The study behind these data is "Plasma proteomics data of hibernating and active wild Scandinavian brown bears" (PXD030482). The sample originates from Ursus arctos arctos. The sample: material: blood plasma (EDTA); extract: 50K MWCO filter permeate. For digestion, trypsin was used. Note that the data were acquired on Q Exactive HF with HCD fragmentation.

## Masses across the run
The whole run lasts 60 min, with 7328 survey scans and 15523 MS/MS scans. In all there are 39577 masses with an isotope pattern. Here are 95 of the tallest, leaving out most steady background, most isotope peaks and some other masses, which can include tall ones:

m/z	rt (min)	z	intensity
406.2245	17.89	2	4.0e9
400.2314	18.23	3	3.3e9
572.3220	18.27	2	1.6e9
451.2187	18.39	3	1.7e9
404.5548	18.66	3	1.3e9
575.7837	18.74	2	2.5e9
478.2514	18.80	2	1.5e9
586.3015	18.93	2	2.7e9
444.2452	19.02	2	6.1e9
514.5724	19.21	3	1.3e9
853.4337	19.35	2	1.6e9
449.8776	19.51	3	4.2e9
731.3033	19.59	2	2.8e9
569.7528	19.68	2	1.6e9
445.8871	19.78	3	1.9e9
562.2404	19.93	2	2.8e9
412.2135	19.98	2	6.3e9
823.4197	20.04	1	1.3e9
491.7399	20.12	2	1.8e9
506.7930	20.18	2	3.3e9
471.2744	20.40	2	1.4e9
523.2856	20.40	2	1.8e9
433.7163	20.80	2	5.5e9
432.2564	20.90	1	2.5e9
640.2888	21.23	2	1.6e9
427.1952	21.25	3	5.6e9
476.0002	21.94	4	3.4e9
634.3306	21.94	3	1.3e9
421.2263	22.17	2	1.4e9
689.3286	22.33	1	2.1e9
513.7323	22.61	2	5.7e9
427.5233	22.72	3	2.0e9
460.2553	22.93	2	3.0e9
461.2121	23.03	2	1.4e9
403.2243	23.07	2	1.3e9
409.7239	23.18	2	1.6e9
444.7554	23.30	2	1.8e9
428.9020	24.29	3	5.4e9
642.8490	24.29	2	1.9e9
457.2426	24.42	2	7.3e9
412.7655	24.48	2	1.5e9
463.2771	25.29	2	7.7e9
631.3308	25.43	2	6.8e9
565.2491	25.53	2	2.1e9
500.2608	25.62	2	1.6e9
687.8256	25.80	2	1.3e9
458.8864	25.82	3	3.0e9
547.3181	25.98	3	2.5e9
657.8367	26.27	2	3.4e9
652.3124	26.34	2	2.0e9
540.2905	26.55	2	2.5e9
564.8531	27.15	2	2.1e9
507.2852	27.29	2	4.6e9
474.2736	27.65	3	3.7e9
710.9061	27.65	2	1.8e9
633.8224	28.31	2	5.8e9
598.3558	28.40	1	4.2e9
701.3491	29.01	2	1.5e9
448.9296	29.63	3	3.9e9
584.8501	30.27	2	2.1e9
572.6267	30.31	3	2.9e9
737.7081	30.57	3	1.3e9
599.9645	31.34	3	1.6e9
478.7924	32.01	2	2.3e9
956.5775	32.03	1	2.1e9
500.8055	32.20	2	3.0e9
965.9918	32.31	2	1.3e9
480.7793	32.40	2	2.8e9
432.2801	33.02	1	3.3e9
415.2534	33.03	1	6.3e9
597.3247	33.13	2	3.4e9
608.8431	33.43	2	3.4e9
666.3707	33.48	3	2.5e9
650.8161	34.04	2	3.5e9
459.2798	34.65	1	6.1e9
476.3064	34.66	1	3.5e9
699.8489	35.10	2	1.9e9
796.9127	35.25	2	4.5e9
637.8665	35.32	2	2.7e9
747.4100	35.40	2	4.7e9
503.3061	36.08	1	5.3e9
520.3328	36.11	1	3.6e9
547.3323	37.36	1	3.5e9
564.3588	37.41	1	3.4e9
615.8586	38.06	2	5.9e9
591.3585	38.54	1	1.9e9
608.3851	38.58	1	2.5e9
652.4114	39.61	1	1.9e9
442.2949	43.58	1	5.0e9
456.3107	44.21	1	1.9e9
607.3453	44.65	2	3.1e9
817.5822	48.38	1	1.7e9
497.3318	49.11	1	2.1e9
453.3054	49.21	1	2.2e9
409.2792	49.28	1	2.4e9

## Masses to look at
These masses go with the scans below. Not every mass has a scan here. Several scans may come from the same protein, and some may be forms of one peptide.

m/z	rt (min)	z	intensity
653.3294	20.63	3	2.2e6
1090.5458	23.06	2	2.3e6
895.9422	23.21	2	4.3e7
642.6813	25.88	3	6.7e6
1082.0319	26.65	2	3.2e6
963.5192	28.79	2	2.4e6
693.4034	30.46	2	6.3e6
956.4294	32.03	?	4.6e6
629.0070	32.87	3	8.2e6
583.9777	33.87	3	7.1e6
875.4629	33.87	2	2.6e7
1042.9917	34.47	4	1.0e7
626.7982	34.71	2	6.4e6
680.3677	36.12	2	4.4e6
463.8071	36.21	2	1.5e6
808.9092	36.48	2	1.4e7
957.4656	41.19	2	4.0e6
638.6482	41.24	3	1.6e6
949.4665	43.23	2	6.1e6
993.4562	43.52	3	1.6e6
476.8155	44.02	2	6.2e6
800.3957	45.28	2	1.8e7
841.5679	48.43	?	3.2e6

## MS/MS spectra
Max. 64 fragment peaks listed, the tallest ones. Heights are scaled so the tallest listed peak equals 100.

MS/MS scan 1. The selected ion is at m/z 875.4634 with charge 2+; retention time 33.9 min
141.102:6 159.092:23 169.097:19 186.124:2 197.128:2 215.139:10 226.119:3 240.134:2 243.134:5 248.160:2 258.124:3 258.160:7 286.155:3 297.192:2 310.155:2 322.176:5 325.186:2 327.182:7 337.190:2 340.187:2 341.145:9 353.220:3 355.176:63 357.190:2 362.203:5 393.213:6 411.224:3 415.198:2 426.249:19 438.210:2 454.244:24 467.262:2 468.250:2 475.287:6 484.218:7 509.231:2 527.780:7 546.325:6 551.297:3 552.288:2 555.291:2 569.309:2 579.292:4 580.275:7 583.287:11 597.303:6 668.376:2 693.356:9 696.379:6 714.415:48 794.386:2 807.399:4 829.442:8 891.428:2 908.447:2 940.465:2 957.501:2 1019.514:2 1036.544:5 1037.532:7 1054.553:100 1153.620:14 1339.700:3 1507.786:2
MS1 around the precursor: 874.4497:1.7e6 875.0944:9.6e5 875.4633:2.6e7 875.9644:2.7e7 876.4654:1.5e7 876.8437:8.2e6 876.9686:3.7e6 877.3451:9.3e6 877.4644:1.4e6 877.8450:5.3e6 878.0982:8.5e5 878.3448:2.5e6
Possible peptides:
1) EIPAWVPQDPAALNTK, 99%
Protein: Alpha-2-glycoprotein 1, zinc-binding (AZGP1, A0A452QYK8, Ursus americanus)
Peak annotations: y2 +TK = 248.160, y3 +N = 362.203, y4 +L = 475.287, y5 +A = 546.325, y7 +PA = 714.415, y8 +D = 829.442, y9 +Q = 957.501, y10 +P = 1054.553, y10 2+ = 527.780, y11 +V = 1153.620, y12 +W = 1339.700, y14 +PA = 1507.786, b2 +EI = 243.134, b3 +P = 340.187, b4 +A = 411.224, b5 +W = 597.303, y9-NH3 = 940.465, y10-H2O = 1036.544, y10-NH3 = 1037.532, b3-H2O = 322.176, b4-H2O = 393.213, b5-H2O = 579.292, a2 = 215.139, a5 = 569.309, int. PA-CO = 141.102, int. PA = 169.097, int. VP = 197.128, int. PQ = 226.119, int. PAA = 240.134, int. AW = 258.124, int. WV-CO = 258.160, int. WV = 286.155, int. VPQ = 325.186, int. PQD = 341.145, int. PAAL = 353.220, int. PAW = 355.176, int. AWV = 357.190, int. PAWV = 454.244, int. PAALN = 467.262, int. PAWVP = 551.297, int. PQDPAA = 580.275, W immonium = 159.092

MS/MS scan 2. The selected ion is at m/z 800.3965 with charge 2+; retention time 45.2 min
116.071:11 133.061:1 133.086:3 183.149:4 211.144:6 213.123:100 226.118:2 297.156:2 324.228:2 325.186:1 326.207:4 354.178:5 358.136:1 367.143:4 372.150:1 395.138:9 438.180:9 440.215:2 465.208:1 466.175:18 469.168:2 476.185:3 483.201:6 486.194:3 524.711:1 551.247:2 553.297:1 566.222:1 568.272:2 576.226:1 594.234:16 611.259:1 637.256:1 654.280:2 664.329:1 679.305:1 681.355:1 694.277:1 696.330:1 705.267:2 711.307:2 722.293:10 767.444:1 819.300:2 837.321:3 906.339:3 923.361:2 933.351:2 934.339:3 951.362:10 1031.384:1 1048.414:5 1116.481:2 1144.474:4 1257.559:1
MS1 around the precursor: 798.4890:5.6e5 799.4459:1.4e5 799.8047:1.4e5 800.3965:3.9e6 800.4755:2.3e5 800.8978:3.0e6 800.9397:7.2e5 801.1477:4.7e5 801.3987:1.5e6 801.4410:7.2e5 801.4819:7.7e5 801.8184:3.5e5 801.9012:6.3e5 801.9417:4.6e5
Possible peptides:
1) C[+39.9949]PGPAQQDNPLILPP, 70%
Protein: Fetuin B (FETUB, A0A452RLE8, Ursus americanus), if the peptide is right
Peak annotations: y1 +P = 116.071, y2 +P = 213.123, y3 +L = 326.207, b4 = 395.138, b5 +A = 466.175, b6 +Q = 594.234, b7 +Q = 722.293, b8 +D = 837.321, b9 +N = 951.362, b10 +P = 1048.414, b6-H2O = 576.226, b7-NH3 = 705.267, b9-H2O = 933.351, b9-NH3 = 934.339, b10-NH3 = 1031.384, b11-NH3 = 1144.474, b12-NH3 = 1257.559, a4 = 367.143, a5 = 438.180, int. PL-CO = 183.149, int. PL = 211.144, int. GPA = 226.118, int. PAQ = 297.156, int. PLI = 324.228, int. NPL = 325.186, int. GPAQ = 354.178, int. QDN = 358.136, int. QQD = 372.150, int. DNPL = 440.215, int. QQDN = 486.194, int. PAQQDN = 654.280

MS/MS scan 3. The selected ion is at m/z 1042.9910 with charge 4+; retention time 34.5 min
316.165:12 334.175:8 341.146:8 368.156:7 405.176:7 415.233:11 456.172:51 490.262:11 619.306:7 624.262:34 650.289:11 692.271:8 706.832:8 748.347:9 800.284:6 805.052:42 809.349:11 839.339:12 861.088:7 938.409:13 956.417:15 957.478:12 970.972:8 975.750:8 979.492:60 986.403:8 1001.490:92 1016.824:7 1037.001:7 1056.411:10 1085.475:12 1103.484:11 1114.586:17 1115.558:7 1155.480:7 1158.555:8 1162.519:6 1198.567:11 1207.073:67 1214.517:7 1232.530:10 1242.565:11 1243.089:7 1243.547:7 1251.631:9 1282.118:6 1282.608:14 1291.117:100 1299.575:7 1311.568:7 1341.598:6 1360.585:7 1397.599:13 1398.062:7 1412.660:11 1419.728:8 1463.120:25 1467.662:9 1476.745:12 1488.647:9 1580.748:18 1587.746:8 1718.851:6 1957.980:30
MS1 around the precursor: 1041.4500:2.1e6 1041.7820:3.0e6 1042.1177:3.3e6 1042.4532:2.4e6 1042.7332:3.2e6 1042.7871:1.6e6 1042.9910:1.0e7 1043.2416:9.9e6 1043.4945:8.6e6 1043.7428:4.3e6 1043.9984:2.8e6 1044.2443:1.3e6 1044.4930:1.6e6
Possible peptides:
1) FVSVTC[+57.0215]DFFEQQVPAPGGEDPAANQGPAHLPGVEESQQK at M+1, 99%
Protein: Fetuin B (FETUB, A0A452RLE8, Ursus americanus)
Peak annotations: y4 = 490.262, y5 +E = 619.306, y6 +E = 748.347, y9 +PGV = 1001.490, y10 +L = 1114.586, y11 +H = 1251.631, y13 +PA = 1419.728, y14 +G = 1476.745, y16 +NQ = 1718.851, y19 +PAA = 1957.980, y19 2+ = 979.492, y20 2+ +D = 1037.001, y23 2+ +GGE = 1158.555, y24 2+ +P = 1207.073, y24 3+ = 805.052, y26 2+ +PA = 1291.117, y26 3+ = 861.088, b3 +FVS = 334.175, b7 = 809.349, b8 +F = 956.417, b9 +F = 1103.484, b10 +E = 1232.530, b11 +Q = 1360.585, b12 +Q = 1488.647, y19-NH3 2+ = 970.972, y24-NH3 2+ = 1198.567, y26-H2O 2+ = 1282.118, y26-NH3 2+ = 1282.608, b3-H2O = 316.165, b4-H2O = 415.233, b8-H2O = 938.409, b9-H2O = 1085.475, b10-H2O = 1214.517, int. PGGE = 341.146, int. FEQ = 405.176, int. PGGED = 456.172

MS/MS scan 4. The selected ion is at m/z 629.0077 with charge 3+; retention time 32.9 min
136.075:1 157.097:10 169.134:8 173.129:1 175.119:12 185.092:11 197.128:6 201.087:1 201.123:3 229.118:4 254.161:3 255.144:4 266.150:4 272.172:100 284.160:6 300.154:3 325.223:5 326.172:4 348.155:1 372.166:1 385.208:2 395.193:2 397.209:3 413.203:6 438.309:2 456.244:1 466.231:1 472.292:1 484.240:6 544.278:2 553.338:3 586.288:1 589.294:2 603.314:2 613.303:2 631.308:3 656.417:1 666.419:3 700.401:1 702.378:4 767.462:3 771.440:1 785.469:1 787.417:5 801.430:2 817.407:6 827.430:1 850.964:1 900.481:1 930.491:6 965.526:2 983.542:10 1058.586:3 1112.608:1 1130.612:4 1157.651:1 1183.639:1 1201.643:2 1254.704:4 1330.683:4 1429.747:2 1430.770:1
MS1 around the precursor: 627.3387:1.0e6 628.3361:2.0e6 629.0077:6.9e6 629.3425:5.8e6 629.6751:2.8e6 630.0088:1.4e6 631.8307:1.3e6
Possible peptides:
1) SPVEAFPVKLDLTTDPR, 99%
Protein: Fetuin B (FETUB, A0A452RLE8, Ursus americanus)
Peak annotations: y1 +R = 175.119, y2 +P = 272.172, y5 +TTD = 589.294, y6 +L = 702.378, y7 +D = 817.407, y8 +L = 930.491, y9 +K = 1058.586, y10 +V = 1157.651, y11 +P = 1254.704, y14 2+ +EAF = 801.430, y15 2+ +V = 850.964, b2 +SP = 185.092, b3 +V = 284.160, b4 +E = 413.203, b5 +A = 484.240, b6 +F = 631.308, b8 +PV = 827.430, b11 +KLD = 1183.639, y2-H2O = 254.161, y2-NH3 = 255.144, b3-H2O = 266.150, b4-H2O = 395.193, b5-H2O = 466.231, b6-H2O = 613.303, a2 = 157.097, a4 = 385.208, a5 = 456.244, a6 = 603.314, int. PV-CO = 169.134, int. PV = 197.128, int. EA = 201.087, int. VE-CO = 201.123, int. VE = 229.118, int. VEA = 300.154, int. PVK = 325.223, int. PVE = 326.172, int. EAF = 348.155, int. PVEA = 397.209, int. PVKL = 438.309, int. FPVK = 472.292, int. PVEAF = 544.278, int. PVKLD = 553.338, int. PVKLDL = 666.419

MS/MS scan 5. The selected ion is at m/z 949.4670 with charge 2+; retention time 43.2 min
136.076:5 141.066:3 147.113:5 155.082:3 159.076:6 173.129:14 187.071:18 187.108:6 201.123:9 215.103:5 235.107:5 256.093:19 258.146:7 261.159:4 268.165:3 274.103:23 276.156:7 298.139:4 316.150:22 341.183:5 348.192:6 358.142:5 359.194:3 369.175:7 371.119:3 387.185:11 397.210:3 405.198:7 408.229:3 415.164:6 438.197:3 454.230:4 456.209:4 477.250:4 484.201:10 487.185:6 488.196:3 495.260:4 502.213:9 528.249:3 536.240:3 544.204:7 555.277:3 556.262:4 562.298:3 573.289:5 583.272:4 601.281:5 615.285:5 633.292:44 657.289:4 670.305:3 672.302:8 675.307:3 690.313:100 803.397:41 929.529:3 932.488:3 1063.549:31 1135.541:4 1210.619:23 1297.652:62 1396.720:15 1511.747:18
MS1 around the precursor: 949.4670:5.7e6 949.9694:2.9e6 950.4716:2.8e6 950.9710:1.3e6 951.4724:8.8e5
Possible peptides:
1) GESLDVSFLFLGPMEEK, 99%
Protein: a variant or close relative of Fetuin B (FETUB, A0A452RLE8, Ursus americanus)
Peak annotations: y1 +K = 147.113, y2 +E = 276.156, y3 +E = 405.198, y4 +M = 536.240, y5 +P = 633.292, y6 +G = 690.313, y7 +L = 803.397, y9 +LF = 1063.549, y10 +F = 1210.619, y11 +S = 1297.652, y12 +V = 1396.720, y13 +D = 1511.747, b2 +GE = 187.071, b3 +S = 274.103, b4 +L = 387.185, b5 +D = 502.213, b6 +V = 601.281, y2-H2O = 258.146, y5-H2O = 615.285, y6-H2O = 672.302, b3-H2O = 256.093, b4-H2O = 369.175, b5-H2O = 484.201, b6-H2O = 583.272, b7-H2O = 670.305, a2 = 159.076, a4 = 359.194, a6 = 573.289, int. GP = 155.082, int. SL-CO = 173.129, int. VS = 187.108, int. SL = 201.123, int. DV = 215.103, int. SF = 235.107, int. FL = 261.159, int. LGP = 268.165, int. SLD-H2O = 298.139, int. SLD = 316.150, int. SFL = 348.192, int. PME = 358.142, int. FLF = 408.229, int. GPME = 415.164, int. PMEE = 487.185, int. SFLF = 495.260

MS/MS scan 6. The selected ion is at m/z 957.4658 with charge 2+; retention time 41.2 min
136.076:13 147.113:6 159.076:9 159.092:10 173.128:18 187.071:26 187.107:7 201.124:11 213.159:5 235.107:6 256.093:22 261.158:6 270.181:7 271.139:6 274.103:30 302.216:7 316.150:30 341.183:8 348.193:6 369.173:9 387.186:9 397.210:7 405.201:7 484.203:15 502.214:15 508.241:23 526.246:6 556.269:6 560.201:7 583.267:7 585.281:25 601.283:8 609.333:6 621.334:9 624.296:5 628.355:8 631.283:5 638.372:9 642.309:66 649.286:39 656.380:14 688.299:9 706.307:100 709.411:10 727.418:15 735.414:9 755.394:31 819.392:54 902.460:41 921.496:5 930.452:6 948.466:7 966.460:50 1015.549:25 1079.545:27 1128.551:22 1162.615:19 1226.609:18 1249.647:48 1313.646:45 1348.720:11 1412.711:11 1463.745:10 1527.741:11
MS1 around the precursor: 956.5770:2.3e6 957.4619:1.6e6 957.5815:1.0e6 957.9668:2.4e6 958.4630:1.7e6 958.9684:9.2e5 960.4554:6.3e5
Relative to scan 5, this peptide measures about 16.00 Da heavier. Shared peaks include that scan's b2, b3, b4, b5, b6, y1 and y3. Moved by the same mass: that scan's y5 to 649.286, y6 to 706.307, y7 to 819.392, y9 to 1079.545, y10 to 1226.609.
Possible peptides:
1) GESLDVSFLFLGPM[+15.9949]EEK, 99%
Protein: a variant or close relative of Fetuin B (FETUB, A0A452RLE8, Ursus americanus)
Peak annotations: y1 +K = 147.113, y3 +EE = 405.201, y5 +PM[+15.9949] = 649.286, y6 +G = 706.307, y7 +L = 819.392, y8 +F = 966.460, y9 +L = 1079.545, y10 +F = 1226.609, y11 +S = 1313.646, y12 +V = 1412.711, y13 +D = 1527.741, b2 +GE = 187.071, b3 +S = 274.103, b4 +L = 387.186, b5 +D = 502.214, b6 +V = 601.283, b9 +SFL = 948.466, y6-CH4SO = 642.309, y6-H2O = 688.299, y7-CH4SO = 755.394, y8-CH4SO = 902.460, y9-CH4SO = 1015.549, y10-CH4SO = 1162.615, y11-CH4SO = 1249.647, y12-CH4SO = 1348.720, y13-CH4SO = 1463.745, b3-H2O = 256.093, b4-H2O = 369.173, b5-H2O = 484.203, b6-H2O = 583.267, b9-H2O = 930.452, a2 = 159.076, int. SL-CO = 173.128, int. VS = 187.107, int. SL = 201.124, int. SF = 235.107, int. FL = 261.158, int. SLD = 316.150, int. SFL = 348.193

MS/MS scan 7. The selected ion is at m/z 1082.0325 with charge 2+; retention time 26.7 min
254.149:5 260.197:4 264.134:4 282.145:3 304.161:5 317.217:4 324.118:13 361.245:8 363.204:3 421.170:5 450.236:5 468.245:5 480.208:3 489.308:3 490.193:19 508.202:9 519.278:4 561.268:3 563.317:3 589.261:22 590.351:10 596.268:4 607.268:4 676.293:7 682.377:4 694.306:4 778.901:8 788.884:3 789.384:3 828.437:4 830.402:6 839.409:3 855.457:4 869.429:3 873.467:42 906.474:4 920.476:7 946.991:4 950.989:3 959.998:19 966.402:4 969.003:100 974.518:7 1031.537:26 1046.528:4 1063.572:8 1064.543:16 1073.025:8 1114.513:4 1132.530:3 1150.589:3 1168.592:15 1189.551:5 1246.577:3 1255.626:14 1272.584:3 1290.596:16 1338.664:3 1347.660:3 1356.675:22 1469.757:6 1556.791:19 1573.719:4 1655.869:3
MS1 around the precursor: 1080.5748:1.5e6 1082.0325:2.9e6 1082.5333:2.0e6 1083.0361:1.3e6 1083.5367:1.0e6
Possible peptides:
1) [-17.0265]-QDPPSVSITSHGTPGETQTLK, 99%
Protein: Alpha-2-glycoprotein 1, zinc-binding (AZGP1, A0A452QYK8, Ursus americanus)
Peak annotations: y2 +LK = 260.197, y3 +T = 361.245, y4 +Q = 489.308, y5 +T = 590.351, y8 +PGE = 873.467, y9 +T = 974.518, y10 +G = 1031.537, y11 +H = 1168.592, y12 +S = 1255.626, y13 +T = 1356.675, y14 +I = 1469.757, y15 +S = 1556.791, y15 2+ = 778.901, y16 +V = 1655.869, y16 2+ = 828.437, y18 2+ +PS = 920.476, y19 2+ +P = 969.003, b3 +[-17.0265]-QDP = 324.118, b4 +P = 421.170, b5 +S = 508.202, b6 +V = 607.268, b7 +S = 694.306, b11 = 1132.530, b12 +G = 1189.551, b13 +T = 1290.596, b16 +PGE = 1573.719, y8-H2O = 855.457, y11-H2O = 1150.589, y13-H2O = 1338.664, y19-H2O 2+ = 959.998, b5-H2O = 490.193, b6-H2O = 589.261, b7-H2O = 676.293, b8-H2O = 789.384, b11-H2O = 1114.513, b13-H2O = 1272.584, a5 = 480.208, p-H2O 2+ = 1073.025, int. PPS-H2O = 264.134, int. PPS = 282.145, int. PPSVS = 468.245

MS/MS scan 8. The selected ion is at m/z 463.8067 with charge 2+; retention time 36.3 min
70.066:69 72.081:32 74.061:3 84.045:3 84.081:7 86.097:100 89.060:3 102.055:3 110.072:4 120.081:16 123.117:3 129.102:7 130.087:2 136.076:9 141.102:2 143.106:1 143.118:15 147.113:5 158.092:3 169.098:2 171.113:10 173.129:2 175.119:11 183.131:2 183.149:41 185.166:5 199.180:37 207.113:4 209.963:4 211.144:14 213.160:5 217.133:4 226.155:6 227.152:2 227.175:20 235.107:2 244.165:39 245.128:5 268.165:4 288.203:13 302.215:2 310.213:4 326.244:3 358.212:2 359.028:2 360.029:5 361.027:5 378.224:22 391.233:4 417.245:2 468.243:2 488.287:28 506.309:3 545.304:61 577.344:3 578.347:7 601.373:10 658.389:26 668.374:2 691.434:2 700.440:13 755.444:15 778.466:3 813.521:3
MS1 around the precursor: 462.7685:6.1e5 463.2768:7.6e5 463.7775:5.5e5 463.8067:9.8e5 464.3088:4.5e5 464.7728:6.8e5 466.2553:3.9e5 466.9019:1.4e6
Possible peptides:
1) LLVLPFPK, 99%
Protein: Fetuin B (FETUB, A0A452RLE8, Ursus americanus)
Peak annotations: y1 +K = 147.113, y2 +P = 244.165, y3 +F = 391.233, y4 +P = 488.287, y5 +L = 601.373, y6 +V = 700.440, y7 +L = 813.521, b2 +LL = 227.175, b3 +V = 326.244, y1-H2O = 129.102, y1-NH3 = 130.087, y2-H2O = 226.155, a2 = 199.180, int. LP-CO = 183.149, int. LV-CO = 185.166, int. LP = 211.144, int. LV = 213.160, int. PF-CO = 217.133, int. PF = 245.128, int. VLP = 310.213, int. LPF = 358.212, P immonium = 70.066, V immonium = 72.081, K-NH3 immonium = 84.081, L/I immonium = 86.097, F immonium = 120.081

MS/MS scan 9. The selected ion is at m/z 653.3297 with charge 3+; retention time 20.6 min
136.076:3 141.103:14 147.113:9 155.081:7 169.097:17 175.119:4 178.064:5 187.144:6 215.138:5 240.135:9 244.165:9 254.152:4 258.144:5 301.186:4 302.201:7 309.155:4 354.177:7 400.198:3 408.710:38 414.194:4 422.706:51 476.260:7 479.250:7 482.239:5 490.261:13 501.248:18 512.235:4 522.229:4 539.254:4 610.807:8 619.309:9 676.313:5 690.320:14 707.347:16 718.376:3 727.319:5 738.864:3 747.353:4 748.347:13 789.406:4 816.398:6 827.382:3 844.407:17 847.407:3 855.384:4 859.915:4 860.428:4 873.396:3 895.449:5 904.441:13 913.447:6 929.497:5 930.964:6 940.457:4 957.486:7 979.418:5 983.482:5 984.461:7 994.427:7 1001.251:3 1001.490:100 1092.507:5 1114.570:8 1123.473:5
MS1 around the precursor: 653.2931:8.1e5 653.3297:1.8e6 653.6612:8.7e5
Possible peptides:
1) PAANQGPAHLPGVEESQQK, 99%
Protein: Fetuin B (FETUB, A0A452RLE8, Ursus americanus)
Peak annotations: y1 +K = 147.113, y4 +SQQ = 490.261, y5 +E = 619.309, y6 +E = 748.347, y7 +V = 847.407, y8 +G = 904.441, y9 +P = 1001.490, y9 2+ = 501.248, y10 +L = 1114.570, y14 2+ = 738.864, y16 2+ +NQ = 859.915, y17 2+ +A = 895.449, y18 2+ +A = 930.964, b2 +PA = 169.097, b3 +A = 240.135, b4 +N = 354.177, b5 +Q = 482.239, b6 +G = 539.254, b8 +PA = 707.347, b9 +H = 844.407, b9 2+ = 422.706, b10 +L = 957.486, b10 2+ = 479.250, y2-NH3 = 258.144, y9-H2O = 983.482, y9-NH3 = 984.461, b6-NH3 = 522.229, b8-NH3 = 690.320, b9-NH3 = 827.382, b9-NH3 2+ = 414.194, b10-NH3 = 940.457, a2 = 141.103, a10 = 929.497, int. GP = 155.081, int. PGV = 254.152, int. PGVEE = 512.235

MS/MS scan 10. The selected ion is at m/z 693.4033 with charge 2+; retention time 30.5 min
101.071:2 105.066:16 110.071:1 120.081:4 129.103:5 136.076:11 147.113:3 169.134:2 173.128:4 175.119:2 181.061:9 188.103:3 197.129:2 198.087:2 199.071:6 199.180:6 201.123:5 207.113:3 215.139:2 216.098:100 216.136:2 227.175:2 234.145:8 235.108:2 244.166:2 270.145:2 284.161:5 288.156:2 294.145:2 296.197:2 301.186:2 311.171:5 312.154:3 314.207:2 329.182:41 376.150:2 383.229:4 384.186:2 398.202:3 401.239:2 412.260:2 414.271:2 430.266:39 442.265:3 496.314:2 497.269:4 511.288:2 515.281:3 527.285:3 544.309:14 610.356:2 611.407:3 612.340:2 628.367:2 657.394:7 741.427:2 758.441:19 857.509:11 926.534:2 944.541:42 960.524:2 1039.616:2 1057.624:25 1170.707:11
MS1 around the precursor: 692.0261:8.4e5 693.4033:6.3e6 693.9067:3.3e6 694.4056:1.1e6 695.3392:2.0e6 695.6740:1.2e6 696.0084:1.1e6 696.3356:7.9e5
Possible peptides:
1) SQIISVTLNPVSK, 99%
Protein: Polymeric immunoglobulin receptor (PIGR, A0A452VNG5, Ursus maritimus)
Peak annotations: y1 +K = 147.113, y2 +S = 234.145, y4 +PV = 430.266, y5 +N = 544.309, y6 +L = 657.394, y7 +T = 758.441, y8 +V = 857.509, y9 +S = 944.541, y10 +I = 1057.624, y11 +I = 1170.707, b2 +SQ = 216.098, b3 +I = 329.182, b4 +I = 442.265, b6 +SV = 628.367, y1-H2O = 129.103, y2-H2O = 216.136, y5-NH3 = 527.285, y9-H2O = 926.534, y10-H2O = 1039.616, b2-H2O = 198.087, b2-NH3 = 199.071, b3-H2O = 311.171, b3-NH3 = 312.154, b5-H2O = 511.288, b6-H2O = 610.356, a2 = 188.103, a3 = 301.186, a4 = 414.271, int. PV-CO = 169.134, int. IS-CO = 173.128, int. PV = 197.129, int. II-CO = 199.180, int. IS = 201.123, int. TL = 215.139, int. II = 227.175, int. SVT-H2O = 270.145, int. PVS = 284.161, int. SVT = 288.156, int. IIS-H2O = 296.197, int. IIS = 314.207, int. NPVS = 398.202, int. ISVT = 401.239, Q immonium = 101.071

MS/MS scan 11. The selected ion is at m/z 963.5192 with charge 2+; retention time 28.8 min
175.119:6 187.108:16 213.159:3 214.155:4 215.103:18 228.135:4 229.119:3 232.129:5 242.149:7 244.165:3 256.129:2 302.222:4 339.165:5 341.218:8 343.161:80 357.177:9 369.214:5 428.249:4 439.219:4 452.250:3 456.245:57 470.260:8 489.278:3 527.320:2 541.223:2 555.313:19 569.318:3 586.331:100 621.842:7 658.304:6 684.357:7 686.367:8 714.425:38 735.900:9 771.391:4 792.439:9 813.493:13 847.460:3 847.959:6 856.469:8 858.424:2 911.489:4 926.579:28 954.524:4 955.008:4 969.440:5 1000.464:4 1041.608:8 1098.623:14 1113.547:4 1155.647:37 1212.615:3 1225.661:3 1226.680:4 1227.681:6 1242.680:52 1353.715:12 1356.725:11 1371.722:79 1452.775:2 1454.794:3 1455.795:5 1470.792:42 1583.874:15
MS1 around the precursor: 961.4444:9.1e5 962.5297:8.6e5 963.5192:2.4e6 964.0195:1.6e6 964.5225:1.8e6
Possible peptides:
1) EVQVVESGGDLVKPGGSLR, 75%
Peak annotations: y1 +R = 175.119, y5 = 489.278, y6 +P = 586.331, y7 +K = 714.425, y8 +V = 813.493, y9 +L = 926.579, y10 +D = 1041.608, y11 +G = 1098.623, y12 +G = 1155.647, y13 +S = 1242.680, y13 2+ = 621.842, y14 +E = 1371.722, y14 2+ = 686.367, y15 +V = 1470.792, y15 2+ = 735.900, b2 +EV = 229.119, b3 +Q = 357.177, b4 +V = 456.245, b5 +V = 555.313, b6 +E = 684.357, b7 +S = 771.391, b10 +GGD = 1000.464, b11 +L = 1113.547, b12 +V = 1212.615, y12-H2O 2+ = 569.318, y13-NH3 = 1225.661, y14-H2O = 1353.715, y15-H2O = 1452.775, b3-H2O = 339.165, b4-NH3 = 439.219, a4 = 428.249, a5 = 527.320, p-NH3 2+ = 955.008, int. LV = 213.159, int. VQ = 228.135, int. GGDL = 343.161

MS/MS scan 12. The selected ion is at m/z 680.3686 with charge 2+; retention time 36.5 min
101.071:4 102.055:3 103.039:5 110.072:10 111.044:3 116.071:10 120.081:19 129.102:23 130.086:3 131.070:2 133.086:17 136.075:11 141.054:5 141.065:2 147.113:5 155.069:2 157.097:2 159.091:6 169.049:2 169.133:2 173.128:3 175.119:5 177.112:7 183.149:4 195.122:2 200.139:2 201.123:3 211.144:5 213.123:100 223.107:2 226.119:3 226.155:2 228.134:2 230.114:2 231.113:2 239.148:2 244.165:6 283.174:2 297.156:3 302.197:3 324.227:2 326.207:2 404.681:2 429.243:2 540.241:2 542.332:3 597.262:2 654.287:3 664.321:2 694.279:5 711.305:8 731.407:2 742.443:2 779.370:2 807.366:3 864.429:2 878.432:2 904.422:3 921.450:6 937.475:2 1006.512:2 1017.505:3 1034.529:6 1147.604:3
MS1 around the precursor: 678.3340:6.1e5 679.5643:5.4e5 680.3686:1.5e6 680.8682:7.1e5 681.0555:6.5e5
Possible peptides:
1) GPAQQDNPLILPP, 99%
Protein: Fetuin B (FETUB, A0A452RLE8, Ursus americanus)
Peak annotations: y1 +P = 116.071, y2 +P = 213.123, y3 +L = 326.207, b3 +GPA = 226.119, b6 +QQD = 597.262, b7 +N = 711.305, b9 +PL = 921.450, b10 +I = 1034.529, b11 +L = 1147.604, b7-NH3 = 694.279, b9-NH3 = 904.422, b10-NH3 = 1017.505, int. PL-CO = 183.149, int. PL = 211.144, int. PAQ = 297.156, int. PLI = 324.227, int. PAQQD = 540.241, int. PAQQDN = 654.287, Q immonium = 101.071

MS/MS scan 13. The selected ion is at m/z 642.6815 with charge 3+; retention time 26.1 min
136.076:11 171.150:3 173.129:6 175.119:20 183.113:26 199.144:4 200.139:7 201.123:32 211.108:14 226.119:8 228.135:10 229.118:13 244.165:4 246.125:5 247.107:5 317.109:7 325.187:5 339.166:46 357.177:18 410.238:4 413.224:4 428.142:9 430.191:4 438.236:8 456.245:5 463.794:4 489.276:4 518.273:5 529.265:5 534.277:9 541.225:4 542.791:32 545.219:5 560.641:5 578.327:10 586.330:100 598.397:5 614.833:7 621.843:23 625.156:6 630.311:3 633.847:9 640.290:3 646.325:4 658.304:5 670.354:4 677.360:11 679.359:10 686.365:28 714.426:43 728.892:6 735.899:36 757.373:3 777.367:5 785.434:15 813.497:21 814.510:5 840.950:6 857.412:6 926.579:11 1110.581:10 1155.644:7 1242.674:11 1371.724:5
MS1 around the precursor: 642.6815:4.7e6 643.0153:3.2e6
Possible peptides:
1) EVQVVESGGDLVKPGGSLR, 75%
Peak annotations: y1 +R = 175.119, y5 = 489.276, y6 +P = 586.330, y7 +K = 714.426, y8 +V = 813.497, y9 +L = 926.579, y9 2+ = 463.794, y12 +GGD = 1155.644, y12 2+ = 578.327, y13 +S = 1242.674, y13 2+ = 621.843, y14 +E = 1371.724, y14 2+ = 686.365, y15 2+ +V = 735.899, y16 2+ +V = 785.434, b2 +EV = 229.118, b3 +Q = 357.177, b4 +V = 456.245, y14-H2O 2+ = 677.360, y17-NH3 2+ = 840.950, b2-H2O = 211.108, b3-H2O = 339.166, b4-H2O = 438.236, a2 = 201.123, int. VV-CO = 171.150, int. VV = 199.144, int. VQ-CO = 200.139, int. VQ = 228.135, int. SGGD = 317.109

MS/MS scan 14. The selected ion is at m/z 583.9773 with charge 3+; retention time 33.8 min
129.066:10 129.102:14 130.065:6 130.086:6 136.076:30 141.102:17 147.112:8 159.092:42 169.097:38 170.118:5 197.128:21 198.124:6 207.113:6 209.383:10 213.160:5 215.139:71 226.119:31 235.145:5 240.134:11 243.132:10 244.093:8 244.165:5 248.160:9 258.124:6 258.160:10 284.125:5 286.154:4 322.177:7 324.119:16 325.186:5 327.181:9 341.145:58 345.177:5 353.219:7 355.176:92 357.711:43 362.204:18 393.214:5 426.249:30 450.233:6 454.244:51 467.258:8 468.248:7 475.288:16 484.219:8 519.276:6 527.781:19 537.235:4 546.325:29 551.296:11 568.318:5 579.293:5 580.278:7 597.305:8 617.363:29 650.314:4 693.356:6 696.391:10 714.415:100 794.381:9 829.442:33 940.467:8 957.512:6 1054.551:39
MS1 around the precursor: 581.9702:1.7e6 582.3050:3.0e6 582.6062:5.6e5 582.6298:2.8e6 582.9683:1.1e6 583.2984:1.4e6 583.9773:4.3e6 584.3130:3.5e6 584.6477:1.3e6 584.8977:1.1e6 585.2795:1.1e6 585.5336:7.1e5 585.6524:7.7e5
Same neutral mass as scan 1, in a different charge state and at about the same time. The peaks in common include that scan's y2, y3, y4, y5, y7, y8, y10 and y10 2+.
Possible peptides:
1) EIPAWVPQDPAALNTK, 99%
Protein: Alpha-2-glycoprotein 1, zinc-binding (AZGP1, A0A452QYK8, Ursus americanus)
Peak annotations: y1 +K = 147.112, y2 +T = 248.160, y3 +N = 362.204, y4 +L = 475.288, y5 +A = 546.325, y6 +A = 617.363, y7 +P = 714.415, y7 2+ = 357.711, y8 +D = 829.442, y10 +PQ = 1054.551, y10 2+ = 527.781, b2 +EI = 243.132, b5 +PAW = 597.305, y1-H2O = 129.102, y1-NH3 = 130.086, y3-NH3 = 345.177, y9-NH3 = 940.467, b3-H2O = 322.177, b4-H2O = 393.214, b5-H2O = 579.293, a2 = 215.139, int. PA-CO = 141.102, int. PA = 169.097, int. VP = 197.128, int. PQ-CO = 198.124, int. PQ = 226.119, int. PAA = 240.134, int. QD = 244.093, int. AW = 258.124, int. WV-CO = 258.160, int. DPA = 284.125, int. WV = 286.154, int. VPQ = 325.186, int. PQD = 341.145, int. PAAL = 353.219, int. PAW = 355.176, int. PAWV = 454.244, int. PAALN = 467.258, int. PAWVP = 551.296, W immonium = 159.092

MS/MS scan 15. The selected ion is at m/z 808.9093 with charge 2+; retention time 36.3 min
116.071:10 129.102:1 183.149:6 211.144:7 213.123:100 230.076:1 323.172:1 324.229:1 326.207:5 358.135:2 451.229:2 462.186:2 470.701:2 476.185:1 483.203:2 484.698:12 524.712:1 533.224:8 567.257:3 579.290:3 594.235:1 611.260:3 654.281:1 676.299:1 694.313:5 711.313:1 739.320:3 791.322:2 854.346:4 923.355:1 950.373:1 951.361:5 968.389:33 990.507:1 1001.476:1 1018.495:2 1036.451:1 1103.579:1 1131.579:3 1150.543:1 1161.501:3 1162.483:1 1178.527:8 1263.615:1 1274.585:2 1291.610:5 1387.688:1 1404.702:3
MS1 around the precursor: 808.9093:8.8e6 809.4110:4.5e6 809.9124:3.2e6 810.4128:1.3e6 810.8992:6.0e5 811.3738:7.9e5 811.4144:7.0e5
Relative to scan 12, the neutral mass is about 257.08 Da heavier. Shared peaks include scan 12's y1, y2 and y3. Shifted by that mass: that scan's b3 to 483.203 (b5 here), b6 to 854.346 (b8 here), b7 to 968.389 (b9 here), b9 to 1178.527 (b11 here), b10 to 1291.610 (b12 here).
Possible peptides:
1) C[+57.0215]PGPAQQDNPLILPP, 99%
Protein: Fetuin B (FETUB, A0A452RLE8, Ursus americanus)
Peak annotations: y1 +P = 116.071, y2 +P = 213.123, y3 +L = 326.207, b5 = 483.203, b6 +Q = 611.260, b7 +Q = 739.320, b8 +D = 854.346, b9 +N = 968.389, b11 +PL = 1178.527, b12 +I = 1291.610, b13 +L = 1404.702, b6-NH3 = 594.235, b9-H2O = 950.373, b9-NH3 = 951.361, b11-NH3 = 1161.501, b12-NH3 = 1274.585, a12 = 1263.615, int. PL-CO = 183.149, int. PL = 211.144, int. DN = 230.076, int. PGPA = 323.172, int. PLI = 324.229, int. QDN = 358.135, int. PGPAQ = 451.229, int. PGPAQQ = 579.290, int. PAQQDN = 654.281

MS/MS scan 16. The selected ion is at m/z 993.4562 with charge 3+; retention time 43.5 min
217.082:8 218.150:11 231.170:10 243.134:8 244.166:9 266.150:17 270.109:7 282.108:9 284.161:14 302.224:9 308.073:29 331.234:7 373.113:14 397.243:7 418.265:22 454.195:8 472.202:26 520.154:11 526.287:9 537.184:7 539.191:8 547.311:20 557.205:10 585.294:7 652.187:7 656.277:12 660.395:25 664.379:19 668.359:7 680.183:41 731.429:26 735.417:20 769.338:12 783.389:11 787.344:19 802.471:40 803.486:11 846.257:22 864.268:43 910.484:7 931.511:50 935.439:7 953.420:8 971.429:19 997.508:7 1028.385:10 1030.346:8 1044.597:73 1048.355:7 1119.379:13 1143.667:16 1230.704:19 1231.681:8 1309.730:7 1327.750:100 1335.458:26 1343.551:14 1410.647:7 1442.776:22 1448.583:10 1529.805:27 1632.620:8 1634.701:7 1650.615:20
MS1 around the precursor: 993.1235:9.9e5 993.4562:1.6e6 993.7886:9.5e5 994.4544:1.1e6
Possible peptides:
1) M[+15.9949]C[+57.0215]PDC[+57.0215]PSPSATDLSDPSVLEAALESLAK at M+1, 99%
Protein: Fetuin B (FETUB, A0A452RLE8, Ursus americanus)
Peak annotations: y2 +AK = 218.150, y3 +L = 331.234, y4 +S = 418.265, y5 +E = 547.311, y6 +L = 660.395, y7 +A = 731.429, y8 +A = 802.471, y9 +E = 931.511, y10 +L = 1044.597, y11 +V = 1143.667, y12 +S = 1230.704, y13 +P = 1327.750, y13 2+ = 664.379, y14 +D = 1442.776, y15 +S = 1529.805, b2 +M[+15.9949]C[+57.0215] = 308.073, b4 +PD = 520.154, b5 +C[+57.0215] = 680.183, b7 +PS = 864.268, b9 +PS = 1048.355, b10 +A = 1119.379, b12 +TD = 1335.458, b15 +LSD = 1650.615, y13-H2O = 1309.730, b7-H2O = 846.257, b9-H2O = 1030.346, b15-H2O = 1632.620, a5 = 652.187, int. TD = 217.082, int. LE = 243.134, int. PSV-H2O = 266.150, int. PSV = 284.161, int. PSVL = 397.243, int. PSATD = 472.202, int. PSVLE = 526.287, int. PDC[+57.0215]PS = 557.205

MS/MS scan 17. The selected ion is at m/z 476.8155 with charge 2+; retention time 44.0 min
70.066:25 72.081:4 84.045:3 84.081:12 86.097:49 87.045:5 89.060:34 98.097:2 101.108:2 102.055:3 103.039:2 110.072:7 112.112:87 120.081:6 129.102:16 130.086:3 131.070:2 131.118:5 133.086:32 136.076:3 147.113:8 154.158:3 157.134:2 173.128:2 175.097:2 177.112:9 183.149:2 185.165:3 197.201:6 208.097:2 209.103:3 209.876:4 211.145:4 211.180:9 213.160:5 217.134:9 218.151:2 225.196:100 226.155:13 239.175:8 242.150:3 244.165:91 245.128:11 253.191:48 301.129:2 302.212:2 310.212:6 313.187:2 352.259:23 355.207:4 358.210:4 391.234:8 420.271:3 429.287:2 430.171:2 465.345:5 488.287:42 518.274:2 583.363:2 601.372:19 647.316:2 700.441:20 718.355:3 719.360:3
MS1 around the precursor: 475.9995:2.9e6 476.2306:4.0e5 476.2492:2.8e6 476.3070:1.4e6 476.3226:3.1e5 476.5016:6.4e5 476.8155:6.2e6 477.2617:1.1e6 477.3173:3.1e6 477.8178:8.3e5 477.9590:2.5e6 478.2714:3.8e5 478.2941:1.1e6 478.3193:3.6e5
Compared with scan 8, the neutral mass is about 26.02 Da heavier. Recurring here: scan 8's y1, y2, y3, y4, y5 and y6. Moved by the same mass: that scan's b2 to 253.191, b3 to 352.259.
Possible peptides:
1) [+26.0157]-LLVLPFPK, 85%
Protein: Fetuin B (FETUB, A0A452RLE8, Ursus americanus)
Peak annotations: y1 +K = 147.113, y2 +P = 244.165, y3 +F = 391.234, y4 +P = 488.287, y5 +L = 601.372, y6 +V = 700.441, b2 +[+26.0157]-LL = 253.191, b3 +V = 352.259, b4 +L = 465.345, y1-H2O = 129.102, y1-NH3 = 130.086, y2-H2O = 226.155, a1 = 112.112, a2 = 225.196, int. LP-CO = 183.149, int. LV-CO = 185.165, int. LP = 211.145, int. LV = 213.160, int. PF-CO = 217.134, int. PF = 245.128, int. VLP = 310.212, int. LPF = 358.210, P immonium = 70.066, V immonium = 72.081, K-NH3 immonium = 84.081, L/I immonium = 86.097, K immonium = 101.108, F immonium = 120.081

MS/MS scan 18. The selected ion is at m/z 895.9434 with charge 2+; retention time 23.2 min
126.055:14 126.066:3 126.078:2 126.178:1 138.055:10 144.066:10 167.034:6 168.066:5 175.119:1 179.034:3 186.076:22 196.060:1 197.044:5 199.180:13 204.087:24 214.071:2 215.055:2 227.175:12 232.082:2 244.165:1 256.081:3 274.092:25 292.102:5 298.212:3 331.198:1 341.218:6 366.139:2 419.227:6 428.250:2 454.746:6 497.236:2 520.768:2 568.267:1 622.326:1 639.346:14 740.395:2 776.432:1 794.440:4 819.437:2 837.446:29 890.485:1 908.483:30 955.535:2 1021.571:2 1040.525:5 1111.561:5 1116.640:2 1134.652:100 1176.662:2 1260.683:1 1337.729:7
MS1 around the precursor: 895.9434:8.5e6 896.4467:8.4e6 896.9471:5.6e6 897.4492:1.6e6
Possible peptides:
1) IIAPTPNSPPK with O-linked sugar of composition HexNAc1Hex1NeuAc1 (+656.228 Da) (unlocalised), 90%
Protein: Fetuin B (FETUB, A0A452RLE8, Ursus americanus)
Peak annotations: y2 +PK = 244.165, y3 +P = 341.218, y4 +S = 428.250, y6 +PN = 639.346, y7 +T = 740.395, y8 +P = 837.446, y8 2+ = 419.227, y9 +A = 908.483, y9 2+ = 454.746, y10 +I = 1021.571, b2 +II = 227.175, b3 +A = 298.212, b8 = 794.440, y6-NH3 = 622.326, y8-H2O = 819.437, b8-H2O = 776.432, a2 = 199.180, HexNAc fragment oxonium = 138.055, HexNAc fragment oxonium = 144.066, HexNAc-2H2O oxonium = 168.066, HexNAc-H2O oxonium = 186.076, HexNAc oxonium = 204.087, NeuAc-H2O oxonium = 274.092, NeuAc oxonium = 292.102, HexHexNAc oxonium = 366.139, Y0 = 1134.652, Y1 = 1337.729, int. PTPNS = 497.236

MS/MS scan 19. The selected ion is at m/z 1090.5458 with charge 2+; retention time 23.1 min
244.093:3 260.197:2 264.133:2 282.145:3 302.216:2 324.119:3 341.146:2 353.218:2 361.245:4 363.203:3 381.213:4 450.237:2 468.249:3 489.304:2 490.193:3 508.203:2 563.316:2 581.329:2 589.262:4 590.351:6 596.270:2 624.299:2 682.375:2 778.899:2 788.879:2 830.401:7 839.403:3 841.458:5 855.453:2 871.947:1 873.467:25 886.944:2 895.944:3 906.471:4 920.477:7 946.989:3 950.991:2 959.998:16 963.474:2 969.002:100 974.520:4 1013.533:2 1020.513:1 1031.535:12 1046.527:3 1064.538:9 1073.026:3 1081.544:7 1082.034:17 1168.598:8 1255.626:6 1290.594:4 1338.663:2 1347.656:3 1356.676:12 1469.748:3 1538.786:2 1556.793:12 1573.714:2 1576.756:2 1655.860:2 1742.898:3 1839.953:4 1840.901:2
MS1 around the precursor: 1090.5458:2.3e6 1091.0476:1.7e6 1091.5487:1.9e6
Relative to scan 7, the neutral mass is about 17.03 Da heavier. Recurring here: scan 7's y12, y13, y14, y15, y15 2+, y16, y18 2+ and y19 2+. Shifted by that mass: scan 7's b3 to 341.146, b6 to 624.299.
Possible peptides:
1) QDPPSVSITSHGTPGETQTLK, 99%
Protein: Alpha-2-glycoprotein 1, zinc-binding (AZGP1, A0A452QYK8, Ursus americanus)
Peak annotations: y2 +LK = 260.197, y3 +T = 361.245, y4 +Q = 489.304, y5 +T = 590.351, y8 +PGE = 873.467, y9 +T = 974.520, y10 +G = 1031.535, y11 +H = 1168.598, y12 +S = 1255.626, y13 +T = 1356.676, y14 +I = 1469.748, y15 +S = 1556.793, y15 2+ = 778.899, y16 +V = 1655.860, y17 +S = 1742.898, y17 2+ = 871.947, y18 +P = 1839.953, y18 2+ = 920.477, y19 2+ +P = 969.002, b2 +QD = 244.093, b3 +P = 341.146, b6 +PSV = 624.299, y8-H2O = 855.453, y10-H2O = 1013.533, y13-H2O = 1338.663, y15-H2O = 1538.786, y19-H2O 2+ = 959.998, b3-NH3 = 324.119, b5-NH3 = 508.203, b13-NH3 = 1290.594, b16-NH3 = 1573.714, p-H2O 2+ = 1081.544, p-NH3 2+ = 1082.034, int. PPS-H2O = 264.133, int. PPS = 282.145, int. PPSV = 381.213, int. PPSVSI = 581.329

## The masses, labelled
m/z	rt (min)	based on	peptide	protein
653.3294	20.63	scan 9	PAANQGPAHLPGVEESQQK	FETUB
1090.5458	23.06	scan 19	QDPPSVSITSHGTPGETQTLK	AZGP1
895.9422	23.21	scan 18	IIAPTPNSPPK with O-linked sugar of composition HexNAc1Hex1NeuAc1 (+656.228 Da) (unlocalised)	FETUB
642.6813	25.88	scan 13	EVQVVESGGDLVKPGGSLR (uncertain)	-
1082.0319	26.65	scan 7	[-17.0265]-QDPPSVSITSHGTPGETQTLK	AZGP1
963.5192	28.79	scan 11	EVQVVESGGDLVKPGGSLR (uncertain)	-
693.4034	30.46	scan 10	SQIISVTLNPVSK	PIGR
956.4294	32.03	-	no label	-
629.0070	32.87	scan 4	SPVEAFPVKLDLTTDPR	FETUB
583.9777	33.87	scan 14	EIPAWVPQDPAALNTK	AZGP1
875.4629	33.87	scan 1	EIPAWVPQDPAALNTK	AZGP1
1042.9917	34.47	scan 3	FVSVTC[+57.0215]DFFEQQVPAPGGEDPAANQGPAHLPGVEESQQK at M+1	FETUB
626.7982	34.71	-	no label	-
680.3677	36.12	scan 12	GPAQQDNPLILPP	FETUB
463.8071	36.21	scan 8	LLVLPFPK	FETUB
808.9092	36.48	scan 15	C[+57.0215]PGPAQQDNPLILPP	FETUB
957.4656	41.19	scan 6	GESLDVSFLFLGPM[+15.9949]EEK	a variant or close relative of FETUB
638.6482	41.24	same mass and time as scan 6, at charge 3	GESLDVSFLFLGPM[+15.9949]EEK	a variant or close relative of FETUB
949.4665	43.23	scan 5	GESLDVSFLFLGPMEEK	a variant or close relative of FETUB
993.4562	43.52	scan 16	M[+15.9949]C[+57.0215]PDC[+57.0215]PSPSATDLSDPSVLEAALESLAK at M+1	FETUB
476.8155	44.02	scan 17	[+26.0157]-LLVLPFPK	FETUB
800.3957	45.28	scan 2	C[+39.9949]PGPAQQDNPLILPP (uncertain)	FETUB, if the peptide is right
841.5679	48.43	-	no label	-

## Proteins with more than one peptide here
- Scans 1, 7, 14 and 19: 2 peptides of Alpha-2-glycoprotein 1, zinc-binding (AZGP1, A0A452QYK8, Ursus americanus). These scans cover residues 150-165 and 204-224 of its 311 residues.
- Scans 3, 4, 5, 6, 8, 9, 12, 15, 16, 17 and 18: 9 peptides of Fetuin B (FETUB, A0A452RLE8, Ursus americanus) or of its close relatives. Scan 2 may belong here too.